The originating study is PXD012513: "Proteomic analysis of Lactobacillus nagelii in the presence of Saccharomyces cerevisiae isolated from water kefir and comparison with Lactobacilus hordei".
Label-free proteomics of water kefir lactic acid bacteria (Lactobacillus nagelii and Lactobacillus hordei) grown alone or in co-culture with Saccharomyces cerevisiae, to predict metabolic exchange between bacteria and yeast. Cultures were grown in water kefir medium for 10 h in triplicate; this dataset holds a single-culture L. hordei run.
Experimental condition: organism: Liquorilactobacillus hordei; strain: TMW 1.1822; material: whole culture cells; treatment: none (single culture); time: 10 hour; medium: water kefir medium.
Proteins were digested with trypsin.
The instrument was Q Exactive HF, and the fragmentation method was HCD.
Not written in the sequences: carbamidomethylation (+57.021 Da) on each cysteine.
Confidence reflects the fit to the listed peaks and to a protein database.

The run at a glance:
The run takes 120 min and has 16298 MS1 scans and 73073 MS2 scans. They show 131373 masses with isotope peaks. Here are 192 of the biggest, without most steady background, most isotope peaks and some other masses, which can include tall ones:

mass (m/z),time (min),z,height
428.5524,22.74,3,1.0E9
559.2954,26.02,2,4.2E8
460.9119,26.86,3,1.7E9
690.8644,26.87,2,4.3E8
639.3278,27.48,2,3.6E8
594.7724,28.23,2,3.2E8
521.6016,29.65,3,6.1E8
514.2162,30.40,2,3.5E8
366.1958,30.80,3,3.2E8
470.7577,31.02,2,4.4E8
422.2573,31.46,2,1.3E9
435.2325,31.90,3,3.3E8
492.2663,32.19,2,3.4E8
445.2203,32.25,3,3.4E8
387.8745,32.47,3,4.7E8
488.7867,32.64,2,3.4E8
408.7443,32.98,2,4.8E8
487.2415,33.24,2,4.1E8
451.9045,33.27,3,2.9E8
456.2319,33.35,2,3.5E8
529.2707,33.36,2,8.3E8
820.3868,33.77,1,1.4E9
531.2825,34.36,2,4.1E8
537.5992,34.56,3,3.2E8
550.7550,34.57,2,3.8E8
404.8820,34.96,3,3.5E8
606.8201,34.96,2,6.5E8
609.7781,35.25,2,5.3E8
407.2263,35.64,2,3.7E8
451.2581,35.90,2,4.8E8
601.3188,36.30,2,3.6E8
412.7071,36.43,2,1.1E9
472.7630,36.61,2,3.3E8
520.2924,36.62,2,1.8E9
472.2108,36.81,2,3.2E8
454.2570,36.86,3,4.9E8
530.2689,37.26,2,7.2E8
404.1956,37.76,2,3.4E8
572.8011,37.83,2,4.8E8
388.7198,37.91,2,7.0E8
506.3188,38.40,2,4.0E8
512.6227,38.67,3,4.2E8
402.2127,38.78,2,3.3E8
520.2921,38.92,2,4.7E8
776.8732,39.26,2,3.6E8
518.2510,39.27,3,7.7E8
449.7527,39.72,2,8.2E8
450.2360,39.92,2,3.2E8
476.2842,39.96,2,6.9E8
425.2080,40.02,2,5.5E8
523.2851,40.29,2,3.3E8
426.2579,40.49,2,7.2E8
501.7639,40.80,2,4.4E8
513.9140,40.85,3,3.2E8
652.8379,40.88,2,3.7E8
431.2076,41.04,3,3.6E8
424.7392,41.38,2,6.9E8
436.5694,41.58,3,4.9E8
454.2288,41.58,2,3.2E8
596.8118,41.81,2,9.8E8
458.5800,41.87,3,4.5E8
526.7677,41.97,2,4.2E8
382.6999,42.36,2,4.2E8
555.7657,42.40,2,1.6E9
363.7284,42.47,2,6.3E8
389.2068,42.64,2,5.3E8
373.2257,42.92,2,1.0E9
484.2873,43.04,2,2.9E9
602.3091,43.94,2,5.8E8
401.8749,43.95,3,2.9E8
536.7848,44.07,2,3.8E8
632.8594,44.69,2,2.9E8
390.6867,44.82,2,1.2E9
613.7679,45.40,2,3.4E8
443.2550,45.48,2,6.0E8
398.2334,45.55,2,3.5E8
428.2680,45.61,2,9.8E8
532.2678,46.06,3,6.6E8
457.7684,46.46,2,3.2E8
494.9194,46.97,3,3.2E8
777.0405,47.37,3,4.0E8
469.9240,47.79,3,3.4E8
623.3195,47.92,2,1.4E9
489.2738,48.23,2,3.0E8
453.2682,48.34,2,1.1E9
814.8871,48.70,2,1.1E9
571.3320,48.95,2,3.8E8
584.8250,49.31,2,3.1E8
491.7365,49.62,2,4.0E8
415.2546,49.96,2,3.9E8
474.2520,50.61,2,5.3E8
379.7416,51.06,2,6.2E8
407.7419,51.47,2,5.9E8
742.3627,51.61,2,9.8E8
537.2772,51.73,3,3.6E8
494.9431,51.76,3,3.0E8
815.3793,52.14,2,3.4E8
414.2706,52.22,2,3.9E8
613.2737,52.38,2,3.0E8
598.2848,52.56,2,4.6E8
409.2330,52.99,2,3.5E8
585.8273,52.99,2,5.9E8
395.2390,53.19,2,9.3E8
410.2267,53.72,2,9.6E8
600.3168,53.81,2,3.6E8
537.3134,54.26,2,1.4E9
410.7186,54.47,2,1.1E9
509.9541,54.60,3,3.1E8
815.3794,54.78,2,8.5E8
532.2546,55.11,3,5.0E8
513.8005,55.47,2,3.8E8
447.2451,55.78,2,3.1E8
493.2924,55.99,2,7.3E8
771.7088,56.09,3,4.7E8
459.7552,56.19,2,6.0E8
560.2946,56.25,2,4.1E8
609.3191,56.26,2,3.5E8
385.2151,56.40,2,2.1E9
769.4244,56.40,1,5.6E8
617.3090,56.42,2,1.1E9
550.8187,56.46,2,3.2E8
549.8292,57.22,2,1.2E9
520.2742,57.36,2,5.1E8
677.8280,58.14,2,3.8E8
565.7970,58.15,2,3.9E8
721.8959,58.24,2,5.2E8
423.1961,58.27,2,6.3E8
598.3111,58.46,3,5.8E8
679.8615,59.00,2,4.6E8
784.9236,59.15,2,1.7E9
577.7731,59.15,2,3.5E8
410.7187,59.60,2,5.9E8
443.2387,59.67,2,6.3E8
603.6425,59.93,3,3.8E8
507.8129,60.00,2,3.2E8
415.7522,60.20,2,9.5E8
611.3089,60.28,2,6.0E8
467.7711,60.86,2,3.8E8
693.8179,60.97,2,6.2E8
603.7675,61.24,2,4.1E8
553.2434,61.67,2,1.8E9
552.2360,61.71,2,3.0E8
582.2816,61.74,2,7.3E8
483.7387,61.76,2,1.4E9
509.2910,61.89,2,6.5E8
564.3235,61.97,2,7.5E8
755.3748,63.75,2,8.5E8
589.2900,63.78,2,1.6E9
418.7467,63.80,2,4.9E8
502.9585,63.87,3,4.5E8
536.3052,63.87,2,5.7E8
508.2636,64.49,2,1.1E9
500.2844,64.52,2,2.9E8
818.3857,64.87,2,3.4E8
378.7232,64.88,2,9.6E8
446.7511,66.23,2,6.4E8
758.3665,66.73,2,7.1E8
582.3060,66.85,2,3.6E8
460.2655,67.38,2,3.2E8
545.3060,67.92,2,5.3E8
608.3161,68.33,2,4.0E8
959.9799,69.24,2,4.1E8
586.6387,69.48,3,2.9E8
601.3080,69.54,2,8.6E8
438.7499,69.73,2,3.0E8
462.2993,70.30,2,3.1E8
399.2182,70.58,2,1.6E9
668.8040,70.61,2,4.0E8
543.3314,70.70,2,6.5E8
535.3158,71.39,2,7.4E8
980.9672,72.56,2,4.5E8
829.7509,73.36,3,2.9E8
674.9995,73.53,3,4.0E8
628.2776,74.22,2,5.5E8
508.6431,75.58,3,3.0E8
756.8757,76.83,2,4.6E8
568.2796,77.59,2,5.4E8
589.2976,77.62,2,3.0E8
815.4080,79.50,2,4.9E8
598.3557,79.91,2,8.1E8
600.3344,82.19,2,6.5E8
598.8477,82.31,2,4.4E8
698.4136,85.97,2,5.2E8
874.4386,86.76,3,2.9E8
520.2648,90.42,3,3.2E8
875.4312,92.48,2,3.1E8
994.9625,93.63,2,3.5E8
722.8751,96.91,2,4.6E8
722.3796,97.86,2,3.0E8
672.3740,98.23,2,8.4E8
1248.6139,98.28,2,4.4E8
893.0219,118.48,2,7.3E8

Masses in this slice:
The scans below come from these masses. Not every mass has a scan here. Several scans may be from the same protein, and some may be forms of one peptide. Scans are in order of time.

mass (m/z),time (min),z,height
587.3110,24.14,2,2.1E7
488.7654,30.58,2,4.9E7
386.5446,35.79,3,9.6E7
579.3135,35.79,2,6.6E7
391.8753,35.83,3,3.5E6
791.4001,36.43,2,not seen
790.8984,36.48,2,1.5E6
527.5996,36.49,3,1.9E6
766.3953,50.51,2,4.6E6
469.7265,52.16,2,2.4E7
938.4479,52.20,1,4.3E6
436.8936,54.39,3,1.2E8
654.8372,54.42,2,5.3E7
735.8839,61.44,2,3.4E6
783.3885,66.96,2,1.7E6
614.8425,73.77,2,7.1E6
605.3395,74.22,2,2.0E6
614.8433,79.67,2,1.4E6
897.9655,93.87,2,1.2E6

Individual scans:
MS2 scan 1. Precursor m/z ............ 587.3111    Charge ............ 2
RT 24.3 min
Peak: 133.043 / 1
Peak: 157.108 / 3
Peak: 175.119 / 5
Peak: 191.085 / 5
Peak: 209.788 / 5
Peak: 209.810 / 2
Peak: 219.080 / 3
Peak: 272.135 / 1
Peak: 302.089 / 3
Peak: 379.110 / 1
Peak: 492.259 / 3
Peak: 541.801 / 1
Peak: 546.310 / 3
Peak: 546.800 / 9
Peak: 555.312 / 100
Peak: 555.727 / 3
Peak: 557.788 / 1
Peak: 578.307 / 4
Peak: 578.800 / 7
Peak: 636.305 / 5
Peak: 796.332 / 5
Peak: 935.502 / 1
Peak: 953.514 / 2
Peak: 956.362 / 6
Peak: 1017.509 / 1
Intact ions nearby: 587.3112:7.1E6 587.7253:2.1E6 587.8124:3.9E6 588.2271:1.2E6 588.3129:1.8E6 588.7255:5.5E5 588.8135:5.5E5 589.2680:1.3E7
Matched peaks: 157.108 [y1-18], 175.119 [y1], 272.135 [y2-17], 555.312 [p-64^2], 578.307 [p-18^2], 578.800 [p-17^2], 935.502 [b10-64], 953.514 [y10-64], 1017.509 [y10]
Possible identities:
  RPGSM(+15.99)GAVINR	low, 60%
  something else	low, 40%

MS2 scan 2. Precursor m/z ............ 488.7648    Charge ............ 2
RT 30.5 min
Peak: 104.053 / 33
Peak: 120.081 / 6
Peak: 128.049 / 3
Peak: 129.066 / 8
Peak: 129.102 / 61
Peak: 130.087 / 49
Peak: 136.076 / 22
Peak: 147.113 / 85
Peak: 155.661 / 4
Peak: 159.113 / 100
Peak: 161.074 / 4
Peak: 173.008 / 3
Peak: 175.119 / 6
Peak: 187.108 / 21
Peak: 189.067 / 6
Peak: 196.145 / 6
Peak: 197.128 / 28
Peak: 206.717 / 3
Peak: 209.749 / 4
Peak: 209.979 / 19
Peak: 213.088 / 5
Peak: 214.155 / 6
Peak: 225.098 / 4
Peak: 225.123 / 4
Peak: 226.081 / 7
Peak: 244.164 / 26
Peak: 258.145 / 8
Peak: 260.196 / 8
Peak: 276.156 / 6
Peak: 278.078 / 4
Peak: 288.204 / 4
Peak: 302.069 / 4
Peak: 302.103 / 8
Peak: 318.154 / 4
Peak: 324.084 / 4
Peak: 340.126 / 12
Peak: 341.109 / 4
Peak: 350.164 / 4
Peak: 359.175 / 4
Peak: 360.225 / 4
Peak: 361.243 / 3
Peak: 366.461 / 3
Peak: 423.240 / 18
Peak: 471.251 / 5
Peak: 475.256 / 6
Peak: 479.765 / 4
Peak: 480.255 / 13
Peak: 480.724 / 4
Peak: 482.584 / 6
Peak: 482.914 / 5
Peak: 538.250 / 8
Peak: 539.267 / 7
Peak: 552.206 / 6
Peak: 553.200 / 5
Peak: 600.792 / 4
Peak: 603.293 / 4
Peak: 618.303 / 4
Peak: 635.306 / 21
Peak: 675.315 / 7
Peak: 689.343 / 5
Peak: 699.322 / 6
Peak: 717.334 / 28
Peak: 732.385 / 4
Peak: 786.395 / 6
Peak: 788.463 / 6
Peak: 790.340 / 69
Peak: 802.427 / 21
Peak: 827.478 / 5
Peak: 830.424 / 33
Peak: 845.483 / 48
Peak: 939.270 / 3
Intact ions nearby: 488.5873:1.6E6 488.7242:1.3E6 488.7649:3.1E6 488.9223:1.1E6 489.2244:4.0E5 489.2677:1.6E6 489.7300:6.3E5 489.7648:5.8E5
Matched peaks: 104.053 [Imm-M], 129.102 [y1-18], 130.087 [y1-17], 147.113 [y1], 161.074 [a2], 189.067 [b2], 260.196 [y2], 350.164 [b7-18^2], 359.175 [b7^2], 361.243 [y3], 423.240 [y8^2], 479.765 [p-18^2], 480.255 [p-17^2], 689.343 [a7], 699.322 [b7-18], 717.334 [b7], 788.463 [y7], 802.427 [a8], 827.478 [y8-18], 830.424 [b8], 845.483 [y8]
Possible identities:
  MGGDRVTIK	very high, 98%

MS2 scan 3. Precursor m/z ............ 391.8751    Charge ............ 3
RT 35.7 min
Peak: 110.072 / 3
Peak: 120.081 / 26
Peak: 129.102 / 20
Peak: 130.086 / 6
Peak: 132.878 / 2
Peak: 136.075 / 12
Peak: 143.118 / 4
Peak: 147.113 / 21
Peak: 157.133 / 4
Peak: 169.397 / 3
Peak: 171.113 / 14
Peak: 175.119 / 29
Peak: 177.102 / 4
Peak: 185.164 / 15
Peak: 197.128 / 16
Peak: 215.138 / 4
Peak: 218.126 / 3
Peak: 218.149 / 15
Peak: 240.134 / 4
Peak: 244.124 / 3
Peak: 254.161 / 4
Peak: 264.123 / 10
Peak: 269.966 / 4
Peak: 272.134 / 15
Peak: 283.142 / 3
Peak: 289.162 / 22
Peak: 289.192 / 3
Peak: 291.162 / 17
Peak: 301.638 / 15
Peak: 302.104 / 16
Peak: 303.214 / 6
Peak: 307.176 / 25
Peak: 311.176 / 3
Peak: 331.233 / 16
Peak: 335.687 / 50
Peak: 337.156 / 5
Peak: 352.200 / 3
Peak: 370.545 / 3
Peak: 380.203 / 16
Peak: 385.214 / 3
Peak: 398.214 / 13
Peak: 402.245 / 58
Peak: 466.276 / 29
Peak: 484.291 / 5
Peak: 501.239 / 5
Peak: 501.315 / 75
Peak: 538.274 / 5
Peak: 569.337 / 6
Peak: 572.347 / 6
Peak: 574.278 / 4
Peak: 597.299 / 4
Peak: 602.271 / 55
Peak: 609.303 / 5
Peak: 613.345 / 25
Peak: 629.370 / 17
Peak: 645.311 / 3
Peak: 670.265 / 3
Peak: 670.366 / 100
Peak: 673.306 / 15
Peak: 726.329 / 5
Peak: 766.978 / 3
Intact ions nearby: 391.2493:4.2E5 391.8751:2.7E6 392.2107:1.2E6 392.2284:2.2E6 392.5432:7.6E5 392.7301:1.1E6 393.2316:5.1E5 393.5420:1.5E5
Matched peaks: 143.118 [int. AV-28], 171.113 [int. AV], 175.119 [y1], 254.161 [b2], 264.123 [b5-18^2], 272.134 [y2-17], 289.162 [y2], 301.638 [b6^2], 337.156 [b7^2], 370.545 [p-64^3], 380.203 [b4-18], 385.214 [y3-17], 398.214 [b4], 402.245 [y3], 484.291 [y4-17], 501.315 [y4], 538.274 [b6-64], 572.347 [y5], 574.278 [a6], 602.271 [b6], 629.370 [y6], 645.311 [a7], 673.306 [b7]
Possible identities:
  RPGSM(+15.99)GAVINR	very high, 99%

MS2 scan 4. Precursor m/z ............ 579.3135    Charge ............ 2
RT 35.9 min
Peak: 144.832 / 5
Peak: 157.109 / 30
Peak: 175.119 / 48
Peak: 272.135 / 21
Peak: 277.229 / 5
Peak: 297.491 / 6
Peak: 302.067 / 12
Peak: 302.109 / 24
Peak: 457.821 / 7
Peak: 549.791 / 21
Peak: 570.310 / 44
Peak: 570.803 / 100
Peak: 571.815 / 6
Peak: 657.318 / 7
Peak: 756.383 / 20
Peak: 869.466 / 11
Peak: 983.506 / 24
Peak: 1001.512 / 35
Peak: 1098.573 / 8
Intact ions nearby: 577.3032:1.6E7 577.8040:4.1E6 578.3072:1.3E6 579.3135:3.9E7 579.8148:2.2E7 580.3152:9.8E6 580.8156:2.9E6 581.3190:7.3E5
Matched peaks: 157.109 [y1-18], 175.119 [y1], 272.135 [y2-17], 570.310 [p-18^2], 570.803 [p-17^2], 657.318 [b7], 756.383 [b8], 869.466 [b9], 983.506 [b10], 1001.512 [y10]
Possible identities:
  RPGSMGAVINR	very high, 99%

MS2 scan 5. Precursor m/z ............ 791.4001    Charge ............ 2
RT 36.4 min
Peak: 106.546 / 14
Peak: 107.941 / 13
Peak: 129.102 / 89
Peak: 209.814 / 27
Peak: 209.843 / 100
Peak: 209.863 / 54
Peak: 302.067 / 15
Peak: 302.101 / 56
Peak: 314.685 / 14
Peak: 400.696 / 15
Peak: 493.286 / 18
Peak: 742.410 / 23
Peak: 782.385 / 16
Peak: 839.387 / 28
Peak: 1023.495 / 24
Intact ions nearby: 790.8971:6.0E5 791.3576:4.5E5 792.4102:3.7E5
Matched peaks: 129.102 [y1-18], 742.410 [b7], 782.385 [p-17^2], 839.387 [y7], 1023.495 [y9]
Possible identities:
  KVDSQAISNYQEAK isolated at M+1	low, 60%
  something else	low, 40%

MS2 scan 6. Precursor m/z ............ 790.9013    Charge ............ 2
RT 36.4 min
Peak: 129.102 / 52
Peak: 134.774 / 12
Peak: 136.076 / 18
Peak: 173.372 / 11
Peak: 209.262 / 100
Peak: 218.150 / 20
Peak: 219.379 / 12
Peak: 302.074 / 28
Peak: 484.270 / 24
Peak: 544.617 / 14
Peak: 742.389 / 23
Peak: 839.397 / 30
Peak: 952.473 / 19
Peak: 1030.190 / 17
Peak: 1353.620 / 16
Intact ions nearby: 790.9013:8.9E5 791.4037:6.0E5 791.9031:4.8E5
Matched peaks: 129.102 [y1-18], 136.076 [Imm-Y], 218.150 [y2], 839.397 [y7], 952.473 [y8], 1353.620 [y12]
Possible identities:
  KVDSQAISNYQEAK	high, 90%

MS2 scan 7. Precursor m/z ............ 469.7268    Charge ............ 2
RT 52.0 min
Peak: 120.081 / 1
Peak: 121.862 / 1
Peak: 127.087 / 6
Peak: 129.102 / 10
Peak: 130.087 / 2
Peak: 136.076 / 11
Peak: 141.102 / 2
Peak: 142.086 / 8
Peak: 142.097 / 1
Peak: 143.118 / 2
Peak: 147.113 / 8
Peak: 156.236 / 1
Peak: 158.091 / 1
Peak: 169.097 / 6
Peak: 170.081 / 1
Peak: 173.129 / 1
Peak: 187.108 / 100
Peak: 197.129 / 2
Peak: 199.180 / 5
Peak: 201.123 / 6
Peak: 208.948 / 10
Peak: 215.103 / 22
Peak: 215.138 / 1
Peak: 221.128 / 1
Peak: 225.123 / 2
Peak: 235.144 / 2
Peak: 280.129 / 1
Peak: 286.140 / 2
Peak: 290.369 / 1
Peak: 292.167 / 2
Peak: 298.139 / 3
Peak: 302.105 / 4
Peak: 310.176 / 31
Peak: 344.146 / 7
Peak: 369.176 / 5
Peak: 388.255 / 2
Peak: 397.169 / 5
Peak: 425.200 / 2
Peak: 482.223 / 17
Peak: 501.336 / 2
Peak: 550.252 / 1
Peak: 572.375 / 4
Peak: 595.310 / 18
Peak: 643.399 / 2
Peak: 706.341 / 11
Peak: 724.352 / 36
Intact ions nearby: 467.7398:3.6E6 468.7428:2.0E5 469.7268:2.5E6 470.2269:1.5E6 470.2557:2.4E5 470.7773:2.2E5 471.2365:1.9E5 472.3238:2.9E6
Matched peaks: 129.102 [y1-18], 130.087 [y1-17], 136.076 [Imm-Y], 147.113 [y1], 187.108 [a2], 215.103 [b2], 286.140 [int. LGD], 292.167 [y2-18], 310.176 [y2], 344.146 [b3], 425.200 [y3], 482.223 [y4], 595.310 [y5], 706.341 [y6-18], 724.352 [y6]
Possible identities:
  DVELGDYK	very high, 99%

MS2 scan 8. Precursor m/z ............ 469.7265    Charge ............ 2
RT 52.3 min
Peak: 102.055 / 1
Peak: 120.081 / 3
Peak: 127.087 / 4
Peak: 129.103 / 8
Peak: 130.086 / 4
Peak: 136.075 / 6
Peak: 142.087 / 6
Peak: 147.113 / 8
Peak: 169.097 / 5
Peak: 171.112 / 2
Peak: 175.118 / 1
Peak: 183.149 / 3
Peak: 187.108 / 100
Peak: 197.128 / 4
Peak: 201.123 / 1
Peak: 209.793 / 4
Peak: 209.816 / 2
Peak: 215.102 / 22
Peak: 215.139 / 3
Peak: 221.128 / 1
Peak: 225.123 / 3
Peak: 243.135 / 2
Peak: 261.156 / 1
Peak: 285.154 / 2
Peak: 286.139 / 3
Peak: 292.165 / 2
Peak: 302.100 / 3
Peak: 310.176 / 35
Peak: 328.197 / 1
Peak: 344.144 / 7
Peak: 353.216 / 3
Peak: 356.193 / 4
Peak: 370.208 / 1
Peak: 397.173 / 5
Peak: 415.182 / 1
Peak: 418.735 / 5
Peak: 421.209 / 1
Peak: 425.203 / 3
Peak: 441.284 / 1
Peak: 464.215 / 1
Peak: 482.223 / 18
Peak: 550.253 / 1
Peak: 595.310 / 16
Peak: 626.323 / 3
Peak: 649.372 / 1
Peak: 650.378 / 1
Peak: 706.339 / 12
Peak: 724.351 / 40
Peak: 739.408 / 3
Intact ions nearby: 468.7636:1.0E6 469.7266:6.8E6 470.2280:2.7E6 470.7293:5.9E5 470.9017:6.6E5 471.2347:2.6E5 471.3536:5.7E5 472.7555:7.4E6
The same precursor as scan 7 and at about the same time. Recurring here: that scan's b2, b3, y1, y2, y3, y4, y5 and y6.
Matched peaks: 102.055 [Imm-E], 129.103 [y1-18], 130.086 [y1-17], 136.075 [Imm-Y], 147.113 [y1], 171.112 [int. LG], 187.108 [a2], 215.102 [b2], 215.139 [int. EL-28], 225.123 [int. EL-18], 243.135 [int. EL], 286.139 [int. LGD], 292.165 [y2-18], 310.176 [y2], 344.144 [b3], 415.182 [int. ELGD], 425.203 [y3], 464.215 [y4-18], 482.223 [y4], 595.310 [y5], 706.339 [y6-18], 724.351 [y6]
Possible identities:
  DVELGDYK	very high, 99%

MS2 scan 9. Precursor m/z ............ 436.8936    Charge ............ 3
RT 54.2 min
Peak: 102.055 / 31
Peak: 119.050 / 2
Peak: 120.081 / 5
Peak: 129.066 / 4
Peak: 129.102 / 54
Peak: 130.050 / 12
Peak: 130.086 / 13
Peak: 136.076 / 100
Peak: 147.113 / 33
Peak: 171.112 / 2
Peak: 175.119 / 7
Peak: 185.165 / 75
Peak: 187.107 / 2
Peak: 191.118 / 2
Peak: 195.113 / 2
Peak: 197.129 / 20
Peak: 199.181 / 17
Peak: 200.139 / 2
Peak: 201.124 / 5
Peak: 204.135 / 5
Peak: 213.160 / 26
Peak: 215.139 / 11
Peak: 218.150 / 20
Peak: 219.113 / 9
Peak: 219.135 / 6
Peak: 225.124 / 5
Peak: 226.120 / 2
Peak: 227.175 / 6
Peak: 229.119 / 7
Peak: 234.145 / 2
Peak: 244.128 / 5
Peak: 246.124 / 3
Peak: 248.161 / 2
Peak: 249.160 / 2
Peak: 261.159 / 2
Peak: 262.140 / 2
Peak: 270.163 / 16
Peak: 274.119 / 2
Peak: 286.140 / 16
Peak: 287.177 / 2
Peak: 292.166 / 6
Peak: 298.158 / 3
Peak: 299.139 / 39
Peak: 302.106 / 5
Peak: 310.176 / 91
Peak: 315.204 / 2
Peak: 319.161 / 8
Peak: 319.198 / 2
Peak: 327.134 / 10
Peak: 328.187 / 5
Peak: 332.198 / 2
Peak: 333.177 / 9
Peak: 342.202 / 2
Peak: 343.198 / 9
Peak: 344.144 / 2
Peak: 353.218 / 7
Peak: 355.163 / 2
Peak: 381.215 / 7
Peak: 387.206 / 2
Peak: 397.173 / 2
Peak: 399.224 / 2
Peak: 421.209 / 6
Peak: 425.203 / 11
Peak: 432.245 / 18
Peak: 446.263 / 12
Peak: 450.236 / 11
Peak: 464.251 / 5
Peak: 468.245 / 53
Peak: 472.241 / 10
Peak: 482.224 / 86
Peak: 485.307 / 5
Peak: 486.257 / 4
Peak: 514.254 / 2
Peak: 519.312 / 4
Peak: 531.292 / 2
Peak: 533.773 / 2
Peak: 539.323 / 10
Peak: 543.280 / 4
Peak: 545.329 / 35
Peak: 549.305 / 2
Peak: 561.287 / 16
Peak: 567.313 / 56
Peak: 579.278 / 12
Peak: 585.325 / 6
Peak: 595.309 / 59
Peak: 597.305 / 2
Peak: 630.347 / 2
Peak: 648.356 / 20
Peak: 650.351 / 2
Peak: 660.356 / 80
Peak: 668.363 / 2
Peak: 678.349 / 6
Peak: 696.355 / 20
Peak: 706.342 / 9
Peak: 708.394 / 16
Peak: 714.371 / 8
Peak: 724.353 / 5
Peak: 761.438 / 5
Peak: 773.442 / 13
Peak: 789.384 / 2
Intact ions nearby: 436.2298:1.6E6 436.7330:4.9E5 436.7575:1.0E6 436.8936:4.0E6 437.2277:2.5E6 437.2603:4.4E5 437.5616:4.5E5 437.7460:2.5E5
Compared with scan 7, the neutral mass is about 370.22 Da heavier. Shared peaks include scan 7's y1, y2, y3, y4, y5 and y6. Moved by the same mass: scan 7's b2 to 585.325 (b5 here), b3 to 714.371 (b6 here).
Matched peaks: 102.055 [a1], 129.102 [y1-18], 130.086 [y1-17], 136.076 [Imm-Y], 147.113 [y1], 171.112 [int. LG], 201.124 [int. VE-28], 215.139 [a2], 225.124 [b2-18], 229.119 [int. VE], 244.128 [int. KD], 286.140 [int. LGD], 292.166 [y2-18], 298.158 [y5^2], 310.176 [y2], 342.202 [int. VEL], 343.198 [int. KDV], 344.144 [int. DVE], 353.218 [b3-18], 399.224 [int. VELG], 425.203 [y3], 468.245 [b4-18], 472.241 [int. KDVE], 482.224 [y4], 486.257 [b4], 533.773 [y9^2], 567.313 [b5-18], 585.325 [b5], 595.309 [y5], 696.355 [b6-18], 706.342 [y6-18], 714.371 [b6], 724.353 [y6]
Possible identities:
  EIKDVELGDYK	very high, 99%
Apparently also in the isolation window: YYVLDAK, charge 2, m/z 436.23; its peaks: 218.150 [y2], 327.134 [b2], 333.177 [y3], 446.263 [y4], 545.329 [y5], 708.394 [y6]

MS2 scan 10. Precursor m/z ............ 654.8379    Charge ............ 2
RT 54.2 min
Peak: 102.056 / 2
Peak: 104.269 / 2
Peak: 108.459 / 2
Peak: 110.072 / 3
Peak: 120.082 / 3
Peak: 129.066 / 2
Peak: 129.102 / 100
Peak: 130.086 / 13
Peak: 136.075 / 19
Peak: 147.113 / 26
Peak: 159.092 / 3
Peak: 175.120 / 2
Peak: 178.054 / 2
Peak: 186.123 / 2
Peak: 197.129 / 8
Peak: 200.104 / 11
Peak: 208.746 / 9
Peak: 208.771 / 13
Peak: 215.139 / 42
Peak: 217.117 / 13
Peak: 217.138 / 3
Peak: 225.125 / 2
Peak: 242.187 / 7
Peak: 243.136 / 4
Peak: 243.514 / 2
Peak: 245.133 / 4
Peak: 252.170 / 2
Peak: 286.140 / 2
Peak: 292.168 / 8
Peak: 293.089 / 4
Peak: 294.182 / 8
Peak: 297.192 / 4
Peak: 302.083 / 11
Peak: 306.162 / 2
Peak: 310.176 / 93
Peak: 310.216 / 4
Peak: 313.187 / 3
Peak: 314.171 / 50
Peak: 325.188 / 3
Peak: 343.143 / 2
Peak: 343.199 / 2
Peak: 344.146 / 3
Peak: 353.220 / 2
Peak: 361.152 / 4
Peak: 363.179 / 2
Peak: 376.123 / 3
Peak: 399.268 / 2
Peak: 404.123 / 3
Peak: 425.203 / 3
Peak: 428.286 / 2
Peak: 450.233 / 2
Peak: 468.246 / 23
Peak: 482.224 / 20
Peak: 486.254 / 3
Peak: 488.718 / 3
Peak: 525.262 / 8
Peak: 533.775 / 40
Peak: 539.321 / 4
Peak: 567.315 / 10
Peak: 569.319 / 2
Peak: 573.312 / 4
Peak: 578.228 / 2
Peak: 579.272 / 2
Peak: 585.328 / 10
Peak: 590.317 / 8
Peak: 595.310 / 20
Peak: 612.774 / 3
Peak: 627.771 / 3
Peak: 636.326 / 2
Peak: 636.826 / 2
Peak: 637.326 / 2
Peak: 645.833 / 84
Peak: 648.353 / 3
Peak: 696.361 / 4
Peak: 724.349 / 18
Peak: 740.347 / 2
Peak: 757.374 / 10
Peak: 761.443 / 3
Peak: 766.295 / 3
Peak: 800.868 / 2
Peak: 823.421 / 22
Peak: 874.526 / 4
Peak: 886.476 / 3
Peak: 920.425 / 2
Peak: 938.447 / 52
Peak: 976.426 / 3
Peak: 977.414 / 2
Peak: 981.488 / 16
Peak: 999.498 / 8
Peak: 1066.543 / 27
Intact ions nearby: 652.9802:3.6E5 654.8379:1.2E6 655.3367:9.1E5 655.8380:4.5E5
The same neutral mass as scan 9, at another charge and at about the same time. Recurring here: scan 9's b5, y1, y2, y3, y4, y5, y6 and y9^2.
Matched peaks: 102.056 [a1], 129.102 [y1-18], 130.086 [y1-17], 136.075 [Imm-Y], 147.113 [y1], 215.139 [a2], 225.125 [b2-18], 242.187 [int. IK], 243.136 [b2], 286.140 [int. LGD], 292.168 [y2-18], 310.176 [y2], 343.199 [int. KDV], 344.146 [int. DVE], 353.220 [b3-18], 425.203 [y3], 468.246 [b4-18], 482.224 [y4], 486.254 [b4], 525.262 [y9-17^2], 533.775 [y9^2], 567.315 [b5-18], 585.328 [b5], 590.317 [y10^2], 595.310 [y5], 645.833 [p-18^2], 696.361 [b6-18], 724.349 [y6], 823.421 [y7], 938.447 [y8], 981.488 [b9-18], 999.498 [b9], 1066.543 [y9]
Possible identities:
  EIKDVELGDYK	very high, 99%

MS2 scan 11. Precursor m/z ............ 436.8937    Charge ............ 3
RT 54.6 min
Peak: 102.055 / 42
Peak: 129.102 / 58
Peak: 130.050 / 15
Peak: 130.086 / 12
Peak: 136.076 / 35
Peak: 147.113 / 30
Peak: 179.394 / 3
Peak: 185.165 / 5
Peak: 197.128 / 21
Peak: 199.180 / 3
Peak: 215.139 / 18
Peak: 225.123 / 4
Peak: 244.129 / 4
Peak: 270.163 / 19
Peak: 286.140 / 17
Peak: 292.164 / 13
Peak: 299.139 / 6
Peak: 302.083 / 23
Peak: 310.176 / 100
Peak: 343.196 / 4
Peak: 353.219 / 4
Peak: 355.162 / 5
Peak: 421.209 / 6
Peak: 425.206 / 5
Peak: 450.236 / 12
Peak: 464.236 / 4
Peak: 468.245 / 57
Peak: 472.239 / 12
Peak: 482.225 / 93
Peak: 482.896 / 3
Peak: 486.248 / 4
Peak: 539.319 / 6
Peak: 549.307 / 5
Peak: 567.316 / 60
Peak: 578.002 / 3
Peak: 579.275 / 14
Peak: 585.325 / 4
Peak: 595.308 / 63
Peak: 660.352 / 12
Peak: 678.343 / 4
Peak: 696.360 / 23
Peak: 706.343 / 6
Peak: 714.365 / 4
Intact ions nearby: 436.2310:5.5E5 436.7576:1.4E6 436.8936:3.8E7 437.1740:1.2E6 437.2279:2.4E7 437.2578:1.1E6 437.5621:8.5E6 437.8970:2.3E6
Same precursor as scan 9 and at about the same time. Shared peaks include scan 9's b5, b6, y1, y2, y3, y4 and y5.
Matched peaks: 102.055 [a1], 129.102 [y1-18], 130.086 [y1-17], 136.076 [Imm-Y], 147.113 [y1], 215.139 [a2], 225.123 [b2-18], 244.129 [int. KD], 286.140 [int. LGD], 292.164 [y2-18], 310.176 [y2], 343.196 [int. KDV], 353.219 [b3-18], 425.206 [y3], 468.245 [b4-18], 472.239 [int. KDVE], 482.225 [y4], 567.316 [b5-18], 585.325 [b5], 595.308 [y5], 696.360 [b6-18], 706.343 [y6-18], 714.365 [b6]
Possible identities:
  EIKDVELGDYK	very high, 99%

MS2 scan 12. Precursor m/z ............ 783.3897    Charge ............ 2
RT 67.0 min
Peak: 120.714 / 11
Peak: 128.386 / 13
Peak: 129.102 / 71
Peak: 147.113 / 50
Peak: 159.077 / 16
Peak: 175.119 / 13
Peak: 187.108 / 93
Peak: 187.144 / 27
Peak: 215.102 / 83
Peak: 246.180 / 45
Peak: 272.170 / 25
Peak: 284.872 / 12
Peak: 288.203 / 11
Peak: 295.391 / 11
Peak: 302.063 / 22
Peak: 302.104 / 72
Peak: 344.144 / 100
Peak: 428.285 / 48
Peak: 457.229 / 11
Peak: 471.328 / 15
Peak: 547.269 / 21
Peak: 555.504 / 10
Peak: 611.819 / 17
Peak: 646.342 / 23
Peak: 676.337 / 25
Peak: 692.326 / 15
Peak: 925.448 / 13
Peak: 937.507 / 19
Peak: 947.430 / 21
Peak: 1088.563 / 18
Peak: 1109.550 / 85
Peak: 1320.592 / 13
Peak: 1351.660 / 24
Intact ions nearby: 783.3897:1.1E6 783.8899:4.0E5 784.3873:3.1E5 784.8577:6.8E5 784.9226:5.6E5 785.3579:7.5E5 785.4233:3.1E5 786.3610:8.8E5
Against scan 7, the neutral mass is about 627.33 Da heavier. The peaks in common include that scan's b2, b3 and y1. Shifted by that mass: that scan's y2 to 937.507 (y8 here), y4 to 1109.550 (y10 here), y6 to 1351.660 (y12 here).
Matched peaks: 129.102 [y1-18], 147.113 [y1], 187.108 [a2], 215.102 [b2], 246.180 [y2], 344.144 [b3], 457.229 [b4], 547.269 [y5], 611.819 [y11^2], 646.342 [y6], 676.337 [y12^2], 937.507 [y8], 1109.550 [y10], 1320.592 [b12], 1351.660 [y12]
Possible identities:
  DVELGDYKVGDEVK	very high, 99%

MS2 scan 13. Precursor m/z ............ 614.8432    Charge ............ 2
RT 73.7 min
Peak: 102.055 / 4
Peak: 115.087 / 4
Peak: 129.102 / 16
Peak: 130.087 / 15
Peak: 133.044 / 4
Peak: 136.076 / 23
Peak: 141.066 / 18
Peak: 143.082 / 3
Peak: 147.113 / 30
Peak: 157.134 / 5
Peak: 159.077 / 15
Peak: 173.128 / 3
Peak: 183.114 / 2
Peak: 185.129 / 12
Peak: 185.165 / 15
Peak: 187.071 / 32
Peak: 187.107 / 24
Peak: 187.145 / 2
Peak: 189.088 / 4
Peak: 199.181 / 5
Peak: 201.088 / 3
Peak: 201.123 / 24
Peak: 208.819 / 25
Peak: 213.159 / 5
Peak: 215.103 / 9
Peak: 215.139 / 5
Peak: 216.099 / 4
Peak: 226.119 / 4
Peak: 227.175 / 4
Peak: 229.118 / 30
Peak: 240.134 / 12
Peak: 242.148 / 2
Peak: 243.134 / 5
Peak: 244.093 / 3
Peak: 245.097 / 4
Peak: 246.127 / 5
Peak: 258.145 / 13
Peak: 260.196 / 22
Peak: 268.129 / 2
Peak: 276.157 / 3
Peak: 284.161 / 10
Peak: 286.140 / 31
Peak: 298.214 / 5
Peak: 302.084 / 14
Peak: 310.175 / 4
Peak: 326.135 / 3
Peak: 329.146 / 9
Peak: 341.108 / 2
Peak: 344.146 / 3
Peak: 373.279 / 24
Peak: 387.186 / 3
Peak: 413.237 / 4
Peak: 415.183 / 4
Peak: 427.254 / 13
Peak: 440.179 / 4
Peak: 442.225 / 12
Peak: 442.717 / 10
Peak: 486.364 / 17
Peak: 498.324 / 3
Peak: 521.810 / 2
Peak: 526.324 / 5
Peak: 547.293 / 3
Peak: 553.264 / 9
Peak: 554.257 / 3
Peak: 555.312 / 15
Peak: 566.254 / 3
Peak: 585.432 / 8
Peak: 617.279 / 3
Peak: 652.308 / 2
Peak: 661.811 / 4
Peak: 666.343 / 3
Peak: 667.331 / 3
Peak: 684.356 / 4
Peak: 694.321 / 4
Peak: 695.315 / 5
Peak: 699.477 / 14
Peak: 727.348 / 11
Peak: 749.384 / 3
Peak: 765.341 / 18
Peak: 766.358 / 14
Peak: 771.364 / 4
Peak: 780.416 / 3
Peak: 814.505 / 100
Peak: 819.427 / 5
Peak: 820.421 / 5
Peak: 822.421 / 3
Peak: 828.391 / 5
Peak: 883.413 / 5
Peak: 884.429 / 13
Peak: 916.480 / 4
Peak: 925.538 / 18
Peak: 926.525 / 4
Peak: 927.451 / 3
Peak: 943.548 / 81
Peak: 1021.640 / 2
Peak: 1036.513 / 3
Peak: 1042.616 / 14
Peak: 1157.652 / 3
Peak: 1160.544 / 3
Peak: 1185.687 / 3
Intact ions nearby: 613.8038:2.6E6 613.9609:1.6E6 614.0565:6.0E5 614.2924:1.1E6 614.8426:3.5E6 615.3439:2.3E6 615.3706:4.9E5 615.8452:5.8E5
Matched peaks: 102.055 [Imm-E], 129.102 [y1-18], 130.087 [y1-17], 147.113 [y1], 159.077 [a2], 185.165 [int. VL-28], 187.071 [b2], 187.107 [int. DV-28], 199.181 [int. LL-28], 201.123 [int. VE-28], 213.159 [int. VL], 215.103 [int. DV], 227.175 [int. LL], 229.118 [int. VE], 258.145 [a3], 260.196 [y2], 268.129 [b3-18], 286.140 [b3], 326.135 [int. DVE-18], 329.146 [int. N(+0.98)NV], 344.146 [int. DVE], 373.279 [y3], 387.186 [a4], 415.183 [b4], 486.364 [y4], 521.810 [y9^2], 585.432 [y5], 699.477 [y6], 814.505 [y7], 925.538 [y8-18], 926.525 [y8-17], 943.548 [y8], 1042.616 [y9], 1157.652 [y10]
Possible identities:
  ADVEN(+0.98)NVLLIK	high, 95%

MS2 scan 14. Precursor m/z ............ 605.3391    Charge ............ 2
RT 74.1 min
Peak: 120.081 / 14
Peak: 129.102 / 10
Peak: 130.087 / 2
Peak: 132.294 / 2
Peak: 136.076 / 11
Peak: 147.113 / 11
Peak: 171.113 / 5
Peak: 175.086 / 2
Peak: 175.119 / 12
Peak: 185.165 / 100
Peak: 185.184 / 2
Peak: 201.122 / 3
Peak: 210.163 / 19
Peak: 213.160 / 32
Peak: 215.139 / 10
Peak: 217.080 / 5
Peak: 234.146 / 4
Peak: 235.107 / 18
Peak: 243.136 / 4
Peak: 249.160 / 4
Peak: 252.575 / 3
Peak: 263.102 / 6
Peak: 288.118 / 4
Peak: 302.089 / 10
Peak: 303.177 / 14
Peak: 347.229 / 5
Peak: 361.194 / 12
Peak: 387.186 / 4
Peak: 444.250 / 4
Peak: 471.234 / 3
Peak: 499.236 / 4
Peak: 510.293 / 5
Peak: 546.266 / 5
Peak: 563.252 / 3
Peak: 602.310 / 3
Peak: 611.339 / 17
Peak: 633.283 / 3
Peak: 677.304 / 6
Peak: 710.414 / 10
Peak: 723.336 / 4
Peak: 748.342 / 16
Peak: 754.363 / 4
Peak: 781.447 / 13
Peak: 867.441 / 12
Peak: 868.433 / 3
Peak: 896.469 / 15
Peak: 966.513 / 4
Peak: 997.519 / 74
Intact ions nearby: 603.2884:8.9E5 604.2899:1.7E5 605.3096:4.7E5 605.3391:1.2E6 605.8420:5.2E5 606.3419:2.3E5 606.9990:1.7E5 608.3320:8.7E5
Matched peaks: 129.102 [y1-18], 130.087 [y1-17], 136.076 [Imm-Y], 147.113 [y1], 171.113 [int. AV], 185.165 [a2], 201.122 [int. VT], 213.160 [b2], 215.139 [int. IT], 217.080 [int. TD], 234.146 [y2], 288.118 [int. TDA], 347.229 [y3], 387.186 [int. TDAV], 510.293 [y4], 611.339 [y5], 710.414 [y6], 781.447 [y7], 896.469 [y8], 997.519 [y9]
Possible identities:
  VITDAVTYLSK	very high, 99%
Apparently also in the isolation window: M(+15.99)THLPTGIVVAMQDQR, charge 3, m/z 604.97; its peaks: 175.119 [y1], 303.177 [y2], 499.236 [b4], 546.266 [y4], 677.304 [y5], 748.342 [y6], 867.441 [b8], 966.513 [b9]

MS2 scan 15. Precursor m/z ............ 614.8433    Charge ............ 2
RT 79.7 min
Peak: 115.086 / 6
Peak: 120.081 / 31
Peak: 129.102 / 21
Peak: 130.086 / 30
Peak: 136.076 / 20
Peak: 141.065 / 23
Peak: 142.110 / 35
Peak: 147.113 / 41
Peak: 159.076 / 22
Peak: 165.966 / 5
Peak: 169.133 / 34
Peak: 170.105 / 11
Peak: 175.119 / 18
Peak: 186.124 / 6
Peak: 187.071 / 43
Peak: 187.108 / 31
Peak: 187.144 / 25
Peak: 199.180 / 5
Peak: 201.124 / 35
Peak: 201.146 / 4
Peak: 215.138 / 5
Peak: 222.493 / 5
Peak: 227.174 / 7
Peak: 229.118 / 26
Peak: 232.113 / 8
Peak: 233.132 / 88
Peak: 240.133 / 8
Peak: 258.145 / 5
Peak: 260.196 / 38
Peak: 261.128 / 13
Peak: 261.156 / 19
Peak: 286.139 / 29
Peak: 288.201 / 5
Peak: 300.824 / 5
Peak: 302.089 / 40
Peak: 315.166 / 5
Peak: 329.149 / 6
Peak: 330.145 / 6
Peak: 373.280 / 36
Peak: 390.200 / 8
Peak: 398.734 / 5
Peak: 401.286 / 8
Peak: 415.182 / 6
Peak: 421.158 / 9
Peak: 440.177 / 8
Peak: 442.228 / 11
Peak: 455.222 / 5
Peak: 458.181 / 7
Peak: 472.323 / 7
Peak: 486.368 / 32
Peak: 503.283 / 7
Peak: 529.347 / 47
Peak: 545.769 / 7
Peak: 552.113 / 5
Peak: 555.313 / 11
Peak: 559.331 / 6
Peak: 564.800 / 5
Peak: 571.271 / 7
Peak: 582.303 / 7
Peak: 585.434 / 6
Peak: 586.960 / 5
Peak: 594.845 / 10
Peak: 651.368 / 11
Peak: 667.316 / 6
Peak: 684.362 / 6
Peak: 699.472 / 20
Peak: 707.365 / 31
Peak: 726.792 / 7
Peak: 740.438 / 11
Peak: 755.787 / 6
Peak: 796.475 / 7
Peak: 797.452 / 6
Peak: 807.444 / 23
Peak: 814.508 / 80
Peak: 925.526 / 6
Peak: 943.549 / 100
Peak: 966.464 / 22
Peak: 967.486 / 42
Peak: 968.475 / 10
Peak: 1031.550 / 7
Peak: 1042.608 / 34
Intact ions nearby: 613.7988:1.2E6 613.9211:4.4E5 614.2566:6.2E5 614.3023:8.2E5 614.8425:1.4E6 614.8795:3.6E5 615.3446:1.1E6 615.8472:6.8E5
Same precursor as scan 13, but 6 min later. The peaks in common include scan 13's y2, y3, y4, y5, y6, y7, y8 and y9.
Matched peaks: 129.102 [y1-18], 130.086 [y1-17], 147.113 [y1], 159.076 [a2], 187.071 [b2], 258.145 [a3], 260.196 [y2], 286.139 [b3], 373.280 [y3], 415.182 [b4], 442.228 [int. N(+0.98)NVL], 486.368 [y4], 585.434 [y5], 699.472 [y6], 814.508 [y7], 925.526 [y8-18], 943.549 [y8], 1042.608 [y9]
Possible identities:
  ADVEN(+0.98)NVLLIK	high, 95%

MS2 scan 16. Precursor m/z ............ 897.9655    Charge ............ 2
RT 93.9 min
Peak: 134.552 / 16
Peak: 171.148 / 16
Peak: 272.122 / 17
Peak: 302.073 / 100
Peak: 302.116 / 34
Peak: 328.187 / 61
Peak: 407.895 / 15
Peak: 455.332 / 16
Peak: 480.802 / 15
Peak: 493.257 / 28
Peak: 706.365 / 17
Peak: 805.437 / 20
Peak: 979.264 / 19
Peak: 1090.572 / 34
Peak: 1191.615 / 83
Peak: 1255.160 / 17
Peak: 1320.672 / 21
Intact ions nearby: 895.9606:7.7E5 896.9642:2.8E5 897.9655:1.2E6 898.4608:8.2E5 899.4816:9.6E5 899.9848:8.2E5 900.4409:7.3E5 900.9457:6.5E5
Matched peaks: 328.187 [b3], 493.257 [y5], 706.365 [y7], 805.437 [y8], 1090.572 [y11], 1191.615 [y12], 1320.672 [y13]
Possible identities:
  VDIFETGDIVNVTGTSK	high, 90%

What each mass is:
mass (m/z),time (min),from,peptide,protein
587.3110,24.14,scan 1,RPGSM(+15.99)GAVINR (uncertain),"rplC, if the peptide is right"
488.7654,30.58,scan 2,MGGDRVTIK,rplC
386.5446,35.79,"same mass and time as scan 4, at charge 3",RPGSMGAVINR,rplC
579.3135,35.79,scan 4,RPGSMGAVINR,rplC
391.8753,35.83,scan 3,RPGSM(+15.99)GAVINR,rplC
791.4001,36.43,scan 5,KVDSQAISNYQEAK isolated at M+1 (uncertain),"endopeptidase La (A0A3S6QPP9), if the peptide is right"
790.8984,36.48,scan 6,KVDSQAISNYQEAK,endopeptidase La (A0A3S6QPP9)
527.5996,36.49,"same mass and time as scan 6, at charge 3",KVDSQAISNYQEAK,endopeptidase La (A0A3S6QPP9)
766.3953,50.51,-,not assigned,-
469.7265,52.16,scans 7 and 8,DVELGDYK,rplC
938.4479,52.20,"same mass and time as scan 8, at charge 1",DVELGDYK,rplC
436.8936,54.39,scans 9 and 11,EIKDVELGDYK,rplC
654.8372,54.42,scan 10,EIKDVELGDYK,rplC
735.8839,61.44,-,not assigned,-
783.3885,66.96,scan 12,DVELGDYKVGDEVK,rplC
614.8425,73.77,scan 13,ADVEN(+0.98)NVLLIK,rplC
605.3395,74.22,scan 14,VITDAVTYLSK,endopeptidase La (A0A3S6QPP9)
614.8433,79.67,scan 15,ADVEN(+0.98)NVLLIK,rplC
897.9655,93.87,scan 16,VDIFETGDIVNVTGTSK,rplC

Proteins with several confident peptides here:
- Scans 2, 3, 4, 7, 8, 9, 10, 11, 12, 13, 15 and 16: 7 peptides of Large ribosomal subunit protein uL3 (rplC, A0A3Q8CWZ4, Liquorilactobacillus hordei). These scans cover residues 83-116, 143-153, 164-172 and 179-189 of its 209 residues. Scan 1 may belong here too.
- Scans 6 and 14: 2 peptides of endopeptidase La (BSQ49_07310, A0A3S6QPP9, Liquorilactobacillus hordei). These scans cover residues 303-316 and 333-343 of its 345 residues. Scan 5 may belong here too.